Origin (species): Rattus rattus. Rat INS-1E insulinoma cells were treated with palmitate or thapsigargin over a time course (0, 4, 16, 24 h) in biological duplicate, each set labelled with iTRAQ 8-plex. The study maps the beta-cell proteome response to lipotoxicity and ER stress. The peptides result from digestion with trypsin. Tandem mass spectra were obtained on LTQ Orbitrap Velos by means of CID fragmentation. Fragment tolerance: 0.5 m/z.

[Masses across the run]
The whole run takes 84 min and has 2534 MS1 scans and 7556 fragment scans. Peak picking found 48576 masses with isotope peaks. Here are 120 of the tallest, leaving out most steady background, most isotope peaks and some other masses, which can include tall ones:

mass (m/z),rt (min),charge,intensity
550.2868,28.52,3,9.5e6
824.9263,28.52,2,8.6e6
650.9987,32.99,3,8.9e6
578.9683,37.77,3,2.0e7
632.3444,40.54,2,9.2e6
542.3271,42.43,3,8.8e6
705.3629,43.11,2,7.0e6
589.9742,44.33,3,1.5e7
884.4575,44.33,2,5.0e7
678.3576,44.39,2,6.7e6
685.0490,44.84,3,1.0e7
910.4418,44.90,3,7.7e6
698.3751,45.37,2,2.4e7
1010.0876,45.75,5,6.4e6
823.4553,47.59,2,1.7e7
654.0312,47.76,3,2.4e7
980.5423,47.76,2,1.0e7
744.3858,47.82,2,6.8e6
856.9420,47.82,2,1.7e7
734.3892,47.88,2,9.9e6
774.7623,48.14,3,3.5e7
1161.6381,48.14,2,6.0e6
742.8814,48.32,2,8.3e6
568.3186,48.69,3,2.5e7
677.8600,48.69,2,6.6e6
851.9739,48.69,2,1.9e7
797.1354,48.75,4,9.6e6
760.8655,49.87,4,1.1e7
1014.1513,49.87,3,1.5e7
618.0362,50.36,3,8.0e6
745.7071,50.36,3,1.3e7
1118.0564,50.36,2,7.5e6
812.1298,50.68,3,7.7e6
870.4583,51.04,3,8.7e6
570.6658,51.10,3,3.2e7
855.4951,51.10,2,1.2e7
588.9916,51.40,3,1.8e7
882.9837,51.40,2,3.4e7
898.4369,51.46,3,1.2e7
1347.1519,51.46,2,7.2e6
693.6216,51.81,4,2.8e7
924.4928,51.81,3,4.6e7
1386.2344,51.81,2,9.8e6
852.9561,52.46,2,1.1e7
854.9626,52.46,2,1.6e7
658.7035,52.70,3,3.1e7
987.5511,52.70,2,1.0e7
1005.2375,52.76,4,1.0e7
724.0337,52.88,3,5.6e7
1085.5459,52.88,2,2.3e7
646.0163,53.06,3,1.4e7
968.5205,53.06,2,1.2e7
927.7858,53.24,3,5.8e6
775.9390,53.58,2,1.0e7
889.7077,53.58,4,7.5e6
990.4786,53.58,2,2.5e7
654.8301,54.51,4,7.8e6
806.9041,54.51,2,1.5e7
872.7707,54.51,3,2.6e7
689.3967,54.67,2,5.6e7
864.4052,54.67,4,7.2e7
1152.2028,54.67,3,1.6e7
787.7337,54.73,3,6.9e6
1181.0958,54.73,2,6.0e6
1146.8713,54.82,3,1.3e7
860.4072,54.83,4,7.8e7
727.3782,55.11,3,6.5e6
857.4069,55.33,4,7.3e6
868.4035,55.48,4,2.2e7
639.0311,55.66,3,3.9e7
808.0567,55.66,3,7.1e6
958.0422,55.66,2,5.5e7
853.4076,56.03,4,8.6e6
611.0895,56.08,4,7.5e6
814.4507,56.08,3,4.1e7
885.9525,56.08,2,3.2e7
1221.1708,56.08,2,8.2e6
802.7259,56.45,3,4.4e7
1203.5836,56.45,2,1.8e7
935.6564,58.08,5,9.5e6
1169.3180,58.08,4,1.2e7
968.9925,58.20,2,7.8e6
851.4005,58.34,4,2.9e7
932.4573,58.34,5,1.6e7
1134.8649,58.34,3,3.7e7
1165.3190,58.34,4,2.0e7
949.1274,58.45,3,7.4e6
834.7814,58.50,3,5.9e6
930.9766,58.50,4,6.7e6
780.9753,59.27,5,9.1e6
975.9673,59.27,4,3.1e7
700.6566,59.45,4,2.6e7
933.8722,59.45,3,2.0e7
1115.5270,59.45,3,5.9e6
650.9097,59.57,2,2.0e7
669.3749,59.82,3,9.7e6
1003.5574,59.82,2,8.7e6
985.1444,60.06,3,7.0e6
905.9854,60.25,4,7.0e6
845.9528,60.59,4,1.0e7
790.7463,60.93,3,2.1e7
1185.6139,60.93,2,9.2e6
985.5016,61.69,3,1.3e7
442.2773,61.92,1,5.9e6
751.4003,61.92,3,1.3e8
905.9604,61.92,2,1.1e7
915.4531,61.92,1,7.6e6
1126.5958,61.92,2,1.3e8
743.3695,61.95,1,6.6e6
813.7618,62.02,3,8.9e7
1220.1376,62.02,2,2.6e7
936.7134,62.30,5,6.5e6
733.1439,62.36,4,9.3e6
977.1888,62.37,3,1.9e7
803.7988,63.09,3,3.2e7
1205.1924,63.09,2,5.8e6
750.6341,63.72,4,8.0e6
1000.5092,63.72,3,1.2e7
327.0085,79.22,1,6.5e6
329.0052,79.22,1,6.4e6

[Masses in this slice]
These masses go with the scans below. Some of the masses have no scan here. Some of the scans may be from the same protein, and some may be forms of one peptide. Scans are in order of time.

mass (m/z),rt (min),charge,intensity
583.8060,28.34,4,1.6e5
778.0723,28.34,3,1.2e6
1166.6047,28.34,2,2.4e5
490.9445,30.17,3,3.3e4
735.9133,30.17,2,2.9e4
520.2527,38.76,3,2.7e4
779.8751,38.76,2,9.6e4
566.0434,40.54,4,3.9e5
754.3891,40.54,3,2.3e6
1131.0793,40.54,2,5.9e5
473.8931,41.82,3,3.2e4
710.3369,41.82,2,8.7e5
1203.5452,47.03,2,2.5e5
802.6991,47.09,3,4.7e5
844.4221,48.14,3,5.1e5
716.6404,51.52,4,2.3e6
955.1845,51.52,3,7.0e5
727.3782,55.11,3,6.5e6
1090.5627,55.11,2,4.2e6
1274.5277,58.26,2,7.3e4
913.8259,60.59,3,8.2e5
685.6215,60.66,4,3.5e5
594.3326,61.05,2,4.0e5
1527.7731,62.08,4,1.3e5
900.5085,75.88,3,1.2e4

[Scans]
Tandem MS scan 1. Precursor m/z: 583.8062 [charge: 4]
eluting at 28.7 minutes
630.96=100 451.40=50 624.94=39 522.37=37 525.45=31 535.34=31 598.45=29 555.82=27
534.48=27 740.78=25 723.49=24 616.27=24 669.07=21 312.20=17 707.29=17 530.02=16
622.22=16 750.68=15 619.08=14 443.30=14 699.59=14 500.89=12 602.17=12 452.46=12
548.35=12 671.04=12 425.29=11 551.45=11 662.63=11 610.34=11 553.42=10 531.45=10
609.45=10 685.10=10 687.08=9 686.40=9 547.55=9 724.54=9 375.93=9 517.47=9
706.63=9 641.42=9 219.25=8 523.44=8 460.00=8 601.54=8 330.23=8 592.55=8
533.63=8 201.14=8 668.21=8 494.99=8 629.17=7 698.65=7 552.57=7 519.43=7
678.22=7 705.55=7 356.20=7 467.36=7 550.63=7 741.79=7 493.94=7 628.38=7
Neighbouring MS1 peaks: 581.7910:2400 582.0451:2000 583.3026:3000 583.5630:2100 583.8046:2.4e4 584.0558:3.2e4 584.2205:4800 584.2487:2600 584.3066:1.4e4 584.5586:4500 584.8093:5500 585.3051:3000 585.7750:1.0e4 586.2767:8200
Annotated peaks: 451.40 -> y1+, 522.37 -> y2+, 609.45 -> y3+, 723.49 -> y4+, 750.68 -> y9++, 630.96 -> y13+++, 330.23 -> b3+, 443.30 -> b4+, 705.55 -> y4-H2O+, 312.20 -> b3-H2O+, 425.29 -> b4-H2O+, 530.02 -> b11-H2O++ or y10+++, 452.46 -> y1+ 13C, 523.44 -> y2+ 13C, 724.54 -> y4+ 13C
Top candidate: (ac)-ATDISESSGADTK(itraq8)NSAK(itraq8)
Confidence: high

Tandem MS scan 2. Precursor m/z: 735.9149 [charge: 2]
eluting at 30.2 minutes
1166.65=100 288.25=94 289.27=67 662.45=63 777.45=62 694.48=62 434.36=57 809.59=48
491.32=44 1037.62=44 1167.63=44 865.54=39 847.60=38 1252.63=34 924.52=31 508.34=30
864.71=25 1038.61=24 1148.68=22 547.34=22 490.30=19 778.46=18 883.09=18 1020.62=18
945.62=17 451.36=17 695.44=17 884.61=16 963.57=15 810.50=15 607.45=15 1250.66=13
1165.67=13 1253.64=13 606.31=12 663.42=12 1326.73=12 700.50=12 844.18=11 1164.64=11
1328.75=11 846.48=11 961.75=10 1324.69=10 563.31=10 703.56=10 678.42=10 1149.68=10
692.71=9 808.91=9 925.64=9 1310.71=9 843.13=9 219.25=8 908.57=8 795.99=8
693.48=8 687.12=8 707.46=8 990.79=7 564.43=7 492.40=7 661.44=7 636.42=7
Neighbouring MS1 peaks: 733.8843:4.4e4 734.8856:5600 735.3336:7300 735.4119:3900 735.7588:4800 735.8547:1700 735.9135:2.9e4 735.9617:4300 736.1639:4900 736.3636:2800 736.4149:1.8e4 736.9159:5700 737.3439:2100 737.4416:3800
Annotated peaks: 451.36 -> y1+, 508.34 -> y2+, 607.45 -> y3+, 694.48 -> y4+, 809.59 -> y5+, 924.52 -> y6+, 1037.62 -> y7+, 434.36 -> b1+, 547.34 -> b2+, 662.45 -> b3+, 777.45 -> b4+, 963.57 -> b6+, 1020.62 -> b7+, 490.30 -> y2-H2O+, 491.32 -> y2-NH3+, 846.48 -> b5-H2O+, 945.62 -> b6-H2O+, 492.40 -> y2-NH3+ 13C, 663.42 -> b3+ 13C, 695.44 -> y4+ 13C, 778.46 -> b4+ 13C, 810.50 -> y5+ 13C, 925.64 -> y6+ 13C, 1038.61 -> y7+ 13C
Top candidate: (itraq8)-EIDDSVGK(itraq8)
Confidence: high

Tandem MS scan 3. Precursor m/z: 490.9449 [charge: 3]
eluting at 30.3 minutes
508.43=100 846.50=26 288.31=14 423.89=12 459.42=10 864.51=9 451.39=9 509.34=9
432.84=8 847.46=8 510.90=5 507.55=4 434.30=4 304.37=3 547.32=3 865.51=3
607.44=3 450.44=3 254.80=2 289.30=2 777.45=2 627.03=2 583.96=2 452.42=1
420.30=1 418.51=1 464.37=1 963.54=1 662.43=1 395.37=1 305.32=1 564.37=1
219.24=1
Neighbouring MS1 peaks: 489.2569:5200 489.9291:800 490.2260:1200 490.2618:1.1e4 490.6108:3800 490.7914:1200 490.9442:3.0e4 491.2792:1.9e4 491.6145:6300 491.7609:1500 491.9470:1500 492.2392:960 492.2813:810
The same neutral mass as scan 2, at another charge and at about the same time. Recurring here: scan 2's b2+, b3+, b4+, b6+, y1+, y2+ and y3+.
Annotated peaks: 451.39 -> y1+, 508.43 -> y2+, 254.80 -> y2++, 607.44 -> y3+, 304.37 -> y3++, 547.32 -> b2+, 662.43 -> b3+, 777.45 -> b4+, 864.51 -> b5+, 432.84 -> b5++, 963.54 -> b6+, 846.50 -> b5-H2O+, 423.89 -> b5-H2O++, 452.42 -> y1+ 13C, 509.34 -> y2+ 13C, 847.46 -> b5-H2O+ 13C, 865.51 -> b5+ 13C
Top candidate: (itraq8)-EIDDSVGK(itraq8)
Confidence: high

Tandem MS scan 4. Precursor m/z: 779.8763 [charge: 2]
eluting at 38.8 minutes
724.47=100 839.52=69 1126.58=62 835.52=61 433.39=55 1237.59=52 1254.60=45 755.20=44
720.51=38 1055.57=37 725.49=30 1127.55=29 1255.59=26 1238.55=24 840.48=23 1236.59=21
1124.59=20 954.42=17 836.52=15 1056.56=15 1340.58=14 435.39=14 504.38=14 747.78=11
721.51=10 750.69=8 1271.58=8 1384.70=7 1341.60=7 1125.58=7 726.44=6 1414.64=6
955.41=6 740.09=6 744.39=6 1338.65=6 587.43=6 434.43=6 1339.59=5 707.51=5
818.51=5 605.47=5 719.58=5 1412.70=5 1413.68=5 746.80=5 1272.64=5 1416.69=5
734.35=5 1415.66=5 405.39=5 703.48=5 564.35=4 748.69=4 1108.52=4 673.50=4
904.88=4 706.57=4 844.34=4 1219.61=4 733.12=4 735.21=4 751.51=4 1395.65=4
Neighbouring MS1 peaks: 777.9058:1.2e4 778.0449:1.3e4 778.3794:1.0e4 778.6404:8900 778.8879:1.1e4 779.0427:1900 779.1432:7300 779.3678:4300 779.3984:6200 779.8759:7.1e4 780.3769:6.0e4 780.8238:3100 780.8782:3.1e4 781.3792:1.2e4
Annotated peaks: 435.39 -> y3+, 564.35 -> y4+, 724.47 -> y5+, 839.52 -> y6+, 954.42 -> y7+, 1055.57 -> y8+, 1126.58 -> y9+, 433.39 -> b1+, 504.38 -> b2+, 605.47 -> b3+, 720.51 -> b4+, 835.52 -> b5+, 1124.59 -> b7+, 1271.58 -> b8+, 1384.70 -> b9+, 706.57 -> y5-H2O+, 707.51 -> y5-NH3+, 1108.52 -> y9-H2O+, 587.43 -> b3-H2O+, 703.48 -> b4-NH3+, 818.51 -> b5-NH3+, 1254.60 -> b8-NH3+, 405.39 -> a1+, 434.43 -> b1+ 13C, 721.51 -> b4+ 13C, 725.49 -> y5+ 13C, 836.52 -> b5+ 13C, 840.48 -> y6+ 13C, 955.41 -> y7+ 13C, 1056.56 -> y8+ 13C, 1125.58 -> b7+ 13C, 1127.55 -> y9+ 13C, 1255.59 -> b8-NH3+ 13C, 1272.64 -> b8+ 13C
Top candidate: (itraq8)-QATDDC(cam)EFLR
Confidence: high

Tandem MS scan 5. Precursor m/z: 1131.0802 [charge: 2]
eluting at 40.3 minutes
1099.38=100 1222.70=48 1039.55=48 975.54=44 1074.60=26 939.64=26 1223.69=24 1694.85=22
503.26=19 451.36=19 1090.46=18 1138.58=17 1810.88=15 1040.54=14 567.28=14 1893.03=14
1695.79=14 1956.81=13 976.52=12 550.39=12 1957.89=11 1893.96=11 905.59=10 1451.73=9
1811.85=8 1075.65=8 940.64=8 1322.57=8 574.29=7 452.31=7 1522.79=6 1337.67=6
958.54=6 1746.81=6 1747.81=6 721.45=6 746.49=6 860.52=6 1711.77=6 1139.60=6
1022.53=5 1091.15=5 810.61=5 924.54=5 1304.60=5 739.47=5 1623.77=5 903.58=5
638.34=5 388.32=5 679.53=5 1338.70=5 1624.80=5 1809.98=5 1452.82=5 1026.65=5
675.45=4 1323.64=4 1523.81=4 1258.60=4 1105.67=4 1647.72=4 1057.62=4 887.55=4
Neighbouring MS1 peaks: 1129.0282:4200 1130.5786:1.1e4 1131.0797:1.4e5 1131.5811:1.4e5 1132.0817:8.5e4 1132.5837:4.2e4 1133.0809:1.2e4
Annotated peaks: 451.36 -> y1+, 550.39 -> y2+, 679.53 -> y3+, 939.64 -> y5+, 1026.65 -> y6+, 1222.70 -> y8+, 1337.67 -> y9+, 1451.73 -> y10+, 1522.79 -> y11+, 1623.77 -> y12+, 1694.85 -> y13+, 1809.98 -> y14+, 905.59 -> y14++, 452.31 -> b1+, 567.28 -> b2+, 638.34 -> b3+, 739.47 -> b4+, 810.61 -> b5+, 924.54 -> b6+, 1039.55 -> b7+, 1138.58 -> b8+, 1322.57 -> b10+, 1711.77 -> b13+, 1810.88 -> b14+, 1105.67 -> y7-H2O+, 721.45 -> b4-H2O+, 1022.53 -> b7-NH3+, 1304.60 -> b10-H2O+, 940.64 -> y5+ 13C, 1040.54 -> b7+ 13C, 1139.60 -> b8+ 13C, 1223.69 -> y8+ 13C, 1323.64 -> b10+ 13C, 1338.70 -> y9+ 13C, 1452.82 -> y10+ 13C, 1523.81 -> y11+ 13C, 1624.80 -> y12+ 13C, 1695.79 -> y13+ 13C, 1811.85 -> b14+ 13C
Top candidate: (itraq8)-M(ox)DATANDVPSPYEVK(itraq8)
Confidence: high

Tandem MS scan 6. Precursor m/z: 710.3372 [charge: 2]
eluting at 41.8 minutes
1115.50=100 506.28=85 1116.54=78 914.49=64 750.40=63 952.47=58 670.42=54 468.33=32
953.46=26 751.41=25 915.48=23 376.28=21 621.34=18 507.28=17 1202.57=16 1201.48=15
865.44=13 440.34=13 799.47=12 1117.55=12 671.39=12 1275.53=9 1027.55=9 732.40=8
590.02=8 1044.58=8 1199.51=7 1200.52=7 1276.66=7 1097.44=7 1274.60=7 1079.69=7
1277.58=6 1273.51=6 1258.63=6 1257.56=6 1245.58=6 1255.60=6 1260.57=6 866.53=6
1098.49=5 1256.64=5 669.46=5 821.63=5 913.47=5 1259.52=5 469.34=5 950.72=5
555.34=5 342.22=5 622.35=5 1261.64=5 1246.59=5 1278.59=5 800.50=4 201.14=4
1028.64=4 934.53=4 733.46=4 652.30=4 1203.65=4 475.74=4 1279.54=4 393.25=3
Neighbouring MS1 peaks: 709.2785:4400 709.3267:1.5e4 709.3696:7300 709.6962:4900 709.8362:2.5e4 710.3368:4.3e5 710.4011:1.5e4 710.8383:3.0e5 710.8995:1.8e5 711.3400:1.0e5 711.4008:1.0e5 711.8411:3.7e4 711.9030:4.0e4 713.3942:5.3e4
Annotated peaks: 393.25 -> y2+, 506.28 -> y3+, 621.34 -> y4+, 750.40 -> y5+, 865.44 -> y6+, 952.47 -> y7+, 468.33 -> b1+, 555.34 -> b2+, 670.42 -> b3+, 799.47 -> b4+, 914.49 -> b5+, 1027.55 -> b6+, 1245.58 -> b7+, 732.40 -> y5-H2O+, 934.53 -> y7-H2O+, 652.30 -> b3-H2O+, 440.34 -> a1+, 469.34 -> b1+ 13C, 507.28 -> y3+ 13C, 622.35 -> y4+ 13C, 671.39 -> b3+ 13C, 751.41 -> y5+ 13C, 800.50 -> b4+ 13C, 866.53 -> y6+ 13C, 915.48 -> b5+ 13C, 953.46 -> y7+ 13C, 1028.64 -> b6+ 13C, 1246.59 -> b7+ 13C
Top candidate: (itraq8)-YSDEDIW(diox)R
Confidence: fairly high

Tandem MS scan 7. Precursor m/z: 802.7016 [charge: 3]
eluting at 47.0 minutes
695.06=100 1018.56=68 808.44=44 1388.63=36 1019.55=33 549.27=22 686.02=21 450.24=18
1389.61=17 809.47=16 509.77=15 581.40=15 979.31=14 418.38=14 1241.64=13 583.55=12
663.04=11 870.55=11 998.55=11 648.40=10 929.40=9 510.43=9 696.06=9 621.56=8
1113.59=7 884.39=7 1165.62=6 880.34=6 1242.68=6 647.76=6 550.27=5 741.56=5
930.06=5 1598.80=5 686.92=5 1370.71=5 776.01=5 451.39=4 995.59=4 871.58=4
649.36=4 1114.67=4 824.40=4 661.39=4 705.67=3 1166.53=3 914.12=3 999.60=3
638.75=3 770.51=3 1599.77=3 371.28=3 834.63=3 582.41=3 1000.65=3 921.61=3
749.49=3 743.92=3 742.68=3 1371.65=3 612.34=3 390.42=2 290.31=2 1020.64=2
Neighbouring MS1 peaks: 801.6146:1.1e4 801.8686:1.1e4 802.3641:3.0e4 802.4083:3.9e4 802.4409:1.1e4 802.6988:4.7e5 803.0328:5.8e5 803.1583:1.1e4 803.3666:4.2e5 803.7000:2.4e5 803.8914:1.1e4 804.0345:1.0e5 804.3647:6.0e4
Annotated peaks: 290.31 -> y2+, 450.24 -> y3+, 549.27 -> y4+, 648.40 -> y5+, 808.44 -> y6+, 921.61 -> y7+, 1018.56 -> y8+, 509.77 -> y8++, 1165.62 -> y9+, 583.55 -> y9++, 418.38 -> b1+, 581.40 -> b2+, 741.56 -> b3+, 870.55 -> b4+, 998.55 -> b5+, 1113.59 -> b6+, 1241.64 -> b7+, 1388.63 -> b8+, 695.06 -> b8++, 1598.80 -> b10+, 929.40 -> b12++, 979.31 -> b13++, 824.40 -> y13-H2O++, 1370.71 -> b8-H2O+, 686.02 -> b8-H2O++, 390.42 -> a1+, 451.39 -> y3+ 13C, 550.27 -> y4+ 13C, 582.41 -> b2+ 13C, 649.36 -> y5+ 13C, 742.68 -> b3+ 13C, 809.47 -> y6+ 13C, 871.58 -> b4+ 13C, 999.60 -> b5+ 13C, 1019.55 -> y8+ 13C, 1114.67 -> b6+ 13C, 1166.53 -> y9+ 13C, 1242.68 -> b7+ 13C, 1389.61 -> b8+ 13C, 1599.77 -> b10+ 13C
Top candidate: (itraq8)-LYC(cam)EQDQM(ox)PIC(cam)VVC(cam)DR
Confidence: high

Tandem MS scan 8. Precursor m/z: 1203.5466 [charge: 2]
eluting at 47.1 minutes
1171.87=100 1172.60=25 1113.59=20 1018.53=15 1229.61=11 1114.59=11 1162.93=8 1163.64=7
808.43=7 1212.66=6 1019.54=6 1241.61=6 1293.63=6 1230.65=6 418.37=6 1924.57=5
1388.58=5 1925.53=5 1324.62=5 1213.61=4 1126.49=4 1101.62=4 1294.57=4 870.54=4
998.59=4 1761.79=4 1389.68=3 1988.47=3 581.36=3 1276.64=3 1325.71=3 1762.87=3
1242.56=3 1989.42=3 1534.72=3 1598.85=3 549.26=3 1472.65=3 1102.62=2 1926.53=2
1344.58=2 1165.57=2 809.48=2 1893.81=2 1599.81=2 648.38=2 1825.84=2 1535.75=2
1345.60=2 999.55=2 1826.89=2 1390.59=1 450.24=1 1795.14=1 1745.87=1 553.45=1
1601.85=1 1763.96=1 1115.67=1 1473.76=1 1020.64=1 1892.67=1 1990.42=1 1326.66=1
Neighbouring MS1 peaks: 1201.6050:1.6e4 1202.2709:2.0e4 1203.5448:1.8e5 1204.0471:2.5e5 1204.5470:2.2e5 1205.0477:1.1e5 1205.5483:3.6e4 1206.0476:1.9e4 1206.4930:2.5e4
The same neutral mass as scan 7, at another charge and at about the same time. Shared peaks include that scan's b7+, b8+, b10+, y3+, y4+, y5+, y6+ and y8+.
Annotated peaks: 450.24 -> y3+, 549.26 -> y4+, 648.38 -> y5+, 808.43 -> y6+, 1018.53 -> y8+, 1293.63 -> y10+, 418.37 -> b1+, 581.36 -> b2+, 870.54 -> b4+, 998.59 -> b5+, 1113.59 -> b6+, 1241.61 -> b7+, 1388.58 -> b8+, 1598.85 -> b10+, 1276.64 -> y10-NH3+, 553.45 -> a2+, 809.48 -> y6+ 13C, 999.55 -> b5+ 13C, 1019.54 -> y8+ 13C, 1114.59 -> b6+ 13C, 1242.56 -> b7+ 13C, 1294.57 -> y10+ 13C, 1389.68 -> b8+ 13C, 1599.81 -> b10+ 13C
Top candidate: (itraq8)-LYC(cam)EQDQM(ox)PIC(cam)VVC(cam)DR
Confidence: high

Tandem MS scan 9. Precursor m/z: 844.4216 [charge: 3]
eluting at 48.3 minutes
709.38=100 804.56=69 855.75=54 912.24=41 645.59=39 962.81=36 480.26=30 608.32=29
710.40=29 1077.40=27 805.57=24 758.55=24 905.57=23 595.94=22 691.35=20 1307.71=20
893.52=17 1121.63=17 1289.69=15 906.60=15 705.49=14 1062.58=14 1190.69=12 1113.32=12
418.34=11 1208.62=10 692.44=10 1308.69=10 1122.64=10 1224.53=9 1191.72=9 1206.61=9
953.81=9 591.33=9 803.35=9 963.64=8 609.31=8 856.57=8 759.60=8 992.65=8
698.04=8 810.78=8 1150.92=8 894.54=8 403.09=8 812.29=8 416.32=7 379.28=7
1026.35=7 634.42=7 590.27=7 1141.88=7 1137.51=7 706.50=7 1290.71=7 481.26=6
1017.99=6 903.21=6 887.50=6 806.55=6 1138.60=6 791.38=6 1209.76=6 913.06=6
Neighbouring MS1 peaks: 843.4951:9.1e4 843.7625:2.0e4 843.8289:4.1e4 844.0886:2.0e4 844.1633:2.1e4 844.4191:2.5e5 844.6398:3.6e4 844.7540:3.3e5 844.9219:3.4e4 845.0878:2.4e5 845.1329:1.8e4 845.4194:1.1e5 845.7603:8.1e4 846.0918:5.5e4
Annotated peaks: 379.28 -> y3+, 480.26 -> y4+, 608.32 -> y5+, 709.38 -> y6+, 893.52 -> y8+, 1137.51 -> y10+, 1224.53 -> y11+, 418.34 -> b1+, 634.42 -> b3+, 705.49 -> b4+, 804.56 -> b5+, 905.57 -> b6+, 992.65 -> b7+, 1121.63 -> b8+, 1208.62 -> b9+, 1307.71 -> b10+, 698.04 -> b11++, 855.75 -> b14++, 912.24 -> b15++, 962.81 -> b16++, 1077.40 -> b18++, 590.27 -> y5-H2O+, 591.33 -> y5-NH3+, 691.35 -> y6-H2O+, 1206.61 -> y11-H2O+, 887.50 -> b6-H2O+, 1190.69 -> b9-H2O+, 1289.69 -> b10-H2O+, 645.59 -> b10-H2O++, 903.21 -> b15-H2O++, 481.26 -> y4+ 13C, 609.31 -> y5+ 13C, 692.44 -> y6-H2O+ 13C, 706.50 -> b4+ 13C, 710.40 -> y6+ 13C, 805.57 -> b5+ 13C, 894.54 -> y8+ 13C, 906.60 -> b6+ 13C, 1122.64 -> b8+ 13C, 1138.60 -> y10+ 13C, 1191.72 -> b9-H2O+ 13C, 1209.76 -> b9+ 13C, 1290.71 -> b10-H2O+ 13C, 1308.69 -> b10+ 13C
Top candidate: (itraq8)-LSEAVTSESVSDEAITQTM(ox)GR
Confidence: high

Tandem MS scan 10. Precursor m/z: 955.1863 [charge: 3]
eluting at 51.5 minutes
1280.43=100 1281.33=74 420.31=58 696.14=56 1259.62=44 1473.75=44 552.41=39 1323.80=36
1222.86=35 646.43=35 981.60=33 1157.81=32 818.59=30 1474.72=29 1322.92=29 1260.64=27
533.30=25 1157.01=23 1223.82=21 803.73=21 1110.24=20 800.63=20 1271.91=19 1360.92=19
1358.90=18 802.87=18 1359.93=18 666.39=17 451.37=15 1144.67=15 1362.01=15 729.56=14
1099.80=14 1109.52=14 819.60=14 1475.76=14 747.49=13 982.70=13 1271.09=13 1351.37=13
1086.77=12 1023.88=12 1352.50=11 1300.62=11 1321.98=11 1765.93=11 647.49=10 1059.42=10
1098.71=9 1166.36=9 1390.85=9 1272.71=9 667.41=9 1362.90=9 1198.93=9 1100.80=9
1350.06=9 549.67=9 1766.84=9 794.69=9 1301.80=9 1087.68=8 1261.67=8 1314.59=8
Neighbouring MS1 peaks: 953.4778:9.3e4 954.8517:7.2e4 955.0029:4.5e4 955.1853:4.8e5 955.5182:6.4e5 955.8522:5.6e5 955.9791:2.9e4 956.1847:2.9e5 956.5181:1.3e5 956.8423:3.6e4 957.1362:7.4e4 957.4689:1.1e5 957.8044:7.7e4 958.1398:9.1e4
Annotated peaks: 451.37 -> y1+, 552.41 -> y2+, 666.39 -> y3+, 1098.71 -> y4+, 1390.85 -> y6+, 696.14 -> y6++, 802.87 -> y8++, 1023.88 -> y11++, 1059.42 -> y12++, 1109.52 -> y13++, 1166.36 -> y14++, 1222.86 -> y15++, 420.31 -> b1+, 533.30 -> b2+, 646.43 -> b3+, 747.49 -> b4+, 818.59 -> b5+, 981.60 -> b6+, 1144.67 -> b7+, 1259.62 -> b8+, 1358.90 -> b9+, 1473.75 -> b10+, 1765.93 -> b12+, 1099.80 -> b13++, 729.56 -> b4-H2O+, 647.49 -> b3+ 13C, 667.41 -> y3+ 13C, 819.60 -> b5+ 13C, 982.70 -> b6+ 13C, 1260.64 -> b8+ 13C, 1359.93 -> b9+ 13C, 1474.72 -> b10+ 13C, 1766.84 -> b12+ 13C
Top candidate: (itraq8)-DLLTAYYDVDYEK(itraq8)NTK(itraq8)
Confidence: high

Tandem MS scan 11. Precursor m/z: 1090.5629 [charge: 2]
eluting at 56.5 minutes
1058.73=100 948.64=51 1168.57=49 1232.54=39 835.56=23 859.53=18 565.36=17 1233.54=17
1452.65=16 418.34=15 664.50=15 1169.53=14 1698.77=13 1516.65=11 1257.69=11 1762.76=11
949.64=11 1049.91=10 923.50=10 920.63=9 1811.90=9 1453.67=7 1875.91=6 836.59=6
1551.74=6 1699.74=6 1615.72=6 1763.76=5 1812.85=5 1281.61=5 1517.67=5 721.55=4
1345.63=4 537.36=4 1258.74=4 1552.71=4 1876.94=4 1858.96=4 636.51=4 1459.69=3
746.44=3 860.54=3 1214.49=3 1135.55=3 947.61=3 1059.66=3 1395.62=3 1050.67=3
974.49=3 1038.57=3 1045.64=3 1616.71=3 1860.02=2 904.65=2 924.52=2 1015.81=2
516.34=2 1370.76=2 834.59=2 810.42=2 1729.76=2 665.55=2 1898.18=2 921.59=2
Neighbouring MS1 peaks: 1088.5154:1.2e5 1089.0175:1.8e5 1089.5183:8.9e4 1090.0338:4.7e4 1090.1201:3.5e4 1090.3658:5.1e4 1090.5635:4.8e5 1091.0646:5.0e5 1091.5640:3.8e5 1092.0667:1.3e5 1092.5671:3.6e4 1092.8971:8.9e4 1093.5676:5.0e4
Annotated peaks: 810.42 -> y6+, 923.50 -> y7+, 1038.57 -> y8+, 1135.55 -> y9+, 1232.54 -> y10+, 1345.63 -> y11+, 1459.69 -> y12+, 1516.65 -> y13+, 1615.72 -> y14+, 1762.76 -> y15+, 418.34 -> b1+, 565.36 -> b2+, 664.50 -> b3+, 721.55 -> b4+, 835.56 -> b5+, 948.64 -> b6+, 1045.64 -> b7+, 1257.69 -> b9+, 1370.76 -> b10+, 1858.96 -> b14+, 1214.49 -> y10-H2O+, 537.36 -> a2+, 636.51 -> a3+, 920.63 -> a6+, 665.55 -> b3+ 13C, 836.59 -> b5+ 13C, 924.52 -> y7+ 13C, 949.64 -> b6+ 13C, 1233.54 -> y10+ 13C, 1258.74 -> b9+ 13C, 1517.67 -> y13+ 13C, 1616.71 -> y14+ 13C, 1763.76 -> y15+ 13C, 1860.02 -> b14+ 13C
Top candidate: (itraq8)-LFVGNLPPDITEEEM(ox)R
Confidence: high

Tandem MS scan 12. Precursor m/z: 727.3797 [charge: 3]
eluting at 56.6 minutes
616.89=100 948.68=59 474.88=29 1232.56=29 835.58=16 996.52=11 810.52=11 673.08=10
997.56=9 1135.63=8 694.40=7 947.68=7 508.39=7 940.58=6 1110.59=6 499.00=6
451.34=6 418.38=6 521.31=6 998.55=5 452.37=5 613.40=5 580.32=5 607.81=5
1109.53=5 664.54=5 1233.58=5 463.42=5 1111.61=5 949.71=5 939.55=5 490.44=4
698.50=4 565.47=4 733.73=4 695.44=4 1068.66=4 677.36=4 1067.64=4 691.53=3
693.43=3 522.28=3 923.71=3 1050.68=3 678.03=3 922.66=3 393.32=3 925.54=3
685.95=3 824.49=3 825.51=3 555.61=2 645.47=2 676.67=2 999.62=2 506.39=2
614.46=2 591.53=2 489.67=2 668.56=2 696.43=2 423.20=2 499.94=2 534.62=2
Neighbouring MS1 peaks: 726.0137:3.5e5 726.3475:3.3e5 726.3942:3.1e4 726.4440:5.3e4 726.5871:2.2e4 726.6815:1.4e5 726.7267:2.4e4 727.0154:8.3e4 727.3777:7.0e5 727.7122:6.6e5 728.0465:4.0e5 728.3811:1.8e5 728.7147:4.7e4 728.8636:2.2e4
The same neutral mass as scan 11, at another charge and at about the same time. The peaks in common include scan 11's b1+, b2+, b3+, b5+, b6+, y6+, y9+ and y10+.
Annotated peaks: 451.34 -> y3+, 580.32 -> y4+, 810.52 -> y6+, 1135.63 -> y9+, 1232.56 -> y10+, 616.89 -> y10++, 418.38 -> b1+, 565.47 -> b2+, 664.54 -> b3+, 835.58 -> b5+, 948.68 -> b6+, 474.88 -> b6++, 685.95 -> b10++, 949.71 -> b6+ 13C, 1233.58 -> y10+ 13C
Top candidate: (itraq8)-LFVGNLPPDITEEEM(ox)R
Confidence: high

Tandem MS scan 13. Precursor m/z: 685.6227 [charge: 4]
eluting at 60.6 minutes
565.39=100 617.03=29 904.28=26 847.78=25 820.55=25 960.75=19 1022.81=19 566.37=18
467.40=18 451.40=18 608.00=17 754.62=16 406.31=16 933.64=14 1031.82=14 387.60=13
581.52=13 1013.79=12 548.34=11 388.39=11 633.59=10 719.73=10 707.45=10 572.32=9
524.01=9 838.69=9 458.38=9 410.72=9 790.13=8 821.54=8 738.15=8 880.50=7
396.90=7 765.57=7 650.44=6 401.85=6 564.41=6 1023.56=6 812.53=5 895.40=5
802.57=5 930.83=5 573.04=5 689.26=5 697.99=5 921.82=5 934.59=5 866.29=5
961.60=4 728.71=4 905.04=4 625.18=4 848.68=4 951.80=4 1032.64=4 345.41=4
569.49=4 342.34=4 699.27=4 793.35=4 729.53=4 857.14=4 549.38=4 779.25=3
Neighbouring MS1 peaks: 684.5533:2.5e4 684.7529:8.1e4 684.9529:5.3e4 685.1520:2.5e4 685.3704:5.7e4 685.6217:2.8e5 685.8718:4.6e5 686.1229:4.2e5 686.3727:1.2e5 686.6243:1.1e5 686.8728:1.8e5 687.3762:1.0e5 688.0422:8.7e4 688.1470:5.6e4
Annotated peaks: 451.40 -> y1+, 565.39 -> y2+, 765.57 -> y4+, 880.50 -> y5+, 633.59 -> y8++, 697.99 -> y9++, 754.62 -> y10++, 790.13 -> y11++, 847.78 -> y12++, 904.28 -> y13++, 960.75 -> y14++, 406.31 -> b1+, 650.44 -> b3+, 707.45 -> b4+, 820.55 -> b5+, 933.64 -> b6+, 524.01 -> b7++, 581.52 -> b8++, 617.03 -> b9++, 738.15 -> b11++, 1031.82 -> b16++, 838.69 -> y12-H2O++, 608.00 -> b9-H2O++, 1022.81 -> b16-H2O++, 566.37 -> y2+ 13C, 821.54 -> b5+ 13C, 934.59 -> b6+ 13C
Top candidate: (itraq8)-TPM(ox)GIILDALEQQEDSINK(itraq8)
Confidence: high

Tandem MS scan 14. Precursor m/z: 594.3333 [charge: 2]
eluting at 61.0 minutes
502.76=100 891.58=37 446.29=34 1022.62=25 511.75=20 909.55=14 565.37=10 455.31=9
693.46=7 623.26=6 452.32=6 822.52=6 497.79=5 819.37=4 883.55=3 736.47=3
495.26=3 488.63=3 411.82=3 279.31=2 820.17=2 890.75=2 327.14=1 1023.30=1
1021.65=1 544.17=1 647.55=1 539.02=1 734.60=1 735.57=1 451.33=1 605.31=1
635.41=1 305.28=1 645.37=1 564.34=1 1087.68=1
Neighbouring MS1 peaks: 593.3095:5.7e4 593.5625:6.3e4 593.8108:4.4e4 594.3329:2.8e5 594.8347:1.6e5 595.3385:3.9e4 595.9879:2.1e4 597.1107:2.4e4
Annotated peaks: 495.26 -> y4+, 623.26 -> y5+, 736.47 -> y6+, 452.32 -> b1+, 565.37 -> b2+, 693.46 -> b3+, 822.52 -> b4+, 909.55 -> b5+, 1022.62 -> b6+, 891.58 -> b5-H2O+
Top candidate: (itraq8)-FIQESIF
Confidence: high

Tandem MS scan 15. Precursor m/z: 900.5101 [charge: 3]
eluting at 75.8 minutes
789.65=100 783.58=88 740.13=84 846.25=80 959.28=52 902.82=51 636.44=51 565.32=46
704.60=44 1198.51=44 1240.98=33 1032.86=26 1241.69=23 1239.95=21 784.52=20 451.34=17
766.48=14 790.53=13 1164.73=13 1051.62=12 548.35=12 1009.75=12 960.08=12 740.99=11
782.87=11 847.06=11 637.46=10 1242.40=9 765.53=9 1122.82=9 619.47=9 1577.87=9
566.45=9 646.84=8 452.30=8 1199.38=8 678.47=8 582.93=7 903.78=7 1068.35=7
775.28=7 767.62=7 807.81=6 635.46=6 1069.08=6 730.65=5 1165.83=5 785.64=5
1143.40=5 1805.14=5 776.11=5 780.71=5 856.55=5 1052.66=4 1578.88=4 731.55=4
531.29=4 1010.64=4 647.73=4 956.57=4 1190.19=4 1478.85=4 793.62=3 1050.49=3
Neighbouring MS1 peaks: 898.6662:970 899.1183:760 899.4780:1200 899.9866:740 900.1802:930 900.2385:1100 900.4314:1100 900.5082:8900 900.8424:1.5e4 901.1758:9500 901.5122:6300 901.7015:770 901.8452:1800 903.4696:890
Annotated peaks: 451.34 -> y1+, 636.44 -> y3+, 783.58 -> y4+, 1009.75 -> y6+, 1122.82 -> y7+, 678.47 -> b3+, 1051.62 -> b6+, 1164.73 -> b7+, 1478.85 -> b10+, 740.13 -> b10++, 1577.87 -> b11+, 789.65 -> b11++, 846.25 -> b12++, 902.82 -> b13++, 959.28 -> b14++, 1032.86 -> b15++, 619.47 -> y3-NH3+, 765.53 -> y4-H2O+, 766.48 -> y4-NH3+, 548.35 -> y2-NH3+ or b2-NH3+, 565.32 -> y2+ or b2+, 646.84 -> y9++ or b8++, 704.60 -> y10++ or b9++, 637.46 -> y3+ 13C, 767.62 -> y4-NH3+ 13C, 784.52 -> y4+ 13C, 1010.64 -> y6+ 13C, 1052.66 -> b6+ 13C, 1165.83 -> b7+ 13C, 1578.88 -> b11+ 13C
Top candidate: (itraq8)-M(ox)LLEDELQDAVLLLFANK(itraq8)
Confidence: high

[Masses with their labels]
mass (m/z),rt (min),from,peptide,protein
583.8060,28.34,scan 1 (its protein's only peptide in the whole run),(ac)-ATDISESSGADTK(itraq8)NSAK(itraq8),Denr (rests on one peptide)
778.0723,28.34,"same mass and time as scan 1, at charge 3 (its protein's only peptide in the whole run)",(ac)-ATDISESSGADTK(itraq8)NSAK(itraq8),Denr (rests on one peptide)
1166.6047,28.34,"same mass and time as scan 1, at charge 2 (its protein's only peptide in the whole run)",(ac)-ATDISESSGADTK(itraq8)NSAK(itraq8),Denr (rests on one peptide)
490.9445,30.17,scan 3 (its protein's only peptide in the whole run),(itraq8)-EIDDSVGK(itraq8),Galns (rests on one peptide)
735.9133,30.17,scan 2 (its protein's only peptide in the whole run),(itraq8)-EIDDSVGK(itraq8),Galns (rests on one peptide)
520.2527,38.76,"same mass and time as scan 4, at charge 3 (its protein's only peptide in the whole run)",(itraq8)-QATDDC(cam)EFLR,Hip1 (rests on one peptide)
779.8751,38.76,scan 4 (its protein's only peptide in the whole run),(itraq8)-QATDDC(cam)EFLR,Hip1 (rests on one peptide)
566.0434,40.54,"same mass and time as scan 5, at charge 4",(itraq8)-M(ox)DATANDVPSPYEVK(itraq8),Pdia3
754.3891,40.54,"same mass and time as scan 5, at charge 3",(itraq8)-M(ox)DATANDVPSPYEVK(itraq8),Pdia3
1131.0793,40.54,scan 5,(itraq8)-M(ox)DATANDVPSPYEVK(itraq8),Pdia3
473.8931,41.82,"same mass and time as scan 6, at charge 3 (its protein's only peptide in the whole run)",(itraq8)-YSDEDIW(diox)R,Abcc3 (rests on one peptide)
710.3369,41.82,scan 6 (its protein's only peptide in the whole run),(itraq8)-YSDEDIW(diox)R,Abcc3 (rests on one peptide)
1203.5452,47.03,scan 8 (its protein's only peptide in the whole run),(itraq8)-LYC(cam)EQDQM(ox)PIC(cam)VVC(cam)DR,Trim27 (rests on one peptide)
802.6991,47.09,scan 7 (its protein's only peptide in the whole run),(itraq8)-LYC(cam)EQDQM(ox)PIC(cam)VVC(cam)DR,Trim27 (rests on one peptide)
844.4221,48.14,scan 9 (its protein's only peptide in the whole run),(itraq8)-LSEAVTSESVSDEAITQTM(ox)GR,Thnsl2 (rests on one peptide)
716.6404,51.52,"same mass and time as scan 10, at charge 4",(itraq8)-DLLTAYYDVDYEK(itraq8)NTK(itraq8),Pdia3
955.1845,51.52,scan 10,(itraq8)-DLLTAYYDVDYEK(itraq8)NTK(itraq8),Pdia3
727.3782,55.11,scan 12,(itraq8)-LFVGNLPPDITEEEM(ox)R,Nono
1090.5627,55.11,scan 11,(itraq8)-LFVGNLPPDITEEEM(ox)R,Nono
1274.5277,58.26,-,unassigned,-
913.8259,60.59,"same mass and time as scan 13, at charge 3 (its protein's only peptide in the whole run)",(itraq8)-TPM(ox)GIILDALEQQEDSINK(itraq8),Arl6ip5 (rests on one peptide)
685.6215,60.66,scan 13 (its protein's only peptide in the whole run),(itraq8)-TPM(ox)GIILDALEQQEDSINK(itraq8),Arl6ip5 (rests on one peptide)
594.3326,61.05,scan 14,(itraq8)-FIQESIF,Pdia3
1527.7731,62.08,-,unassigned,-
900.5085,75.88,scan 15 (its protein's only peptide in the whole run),(itraq8)-M(ox)LLEDELQDAVLLLFANK(itraq8),Arf4 (rests on one peptide)

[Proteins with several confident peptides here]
- Scans 5, 10 and 14: 3 peptides of Protein disulfide-isomerase A3 (Pdia3, P11598, Rattus norvegicus). These scans cover residues 235-241, 259-274 and 434-448 of its 505 residues.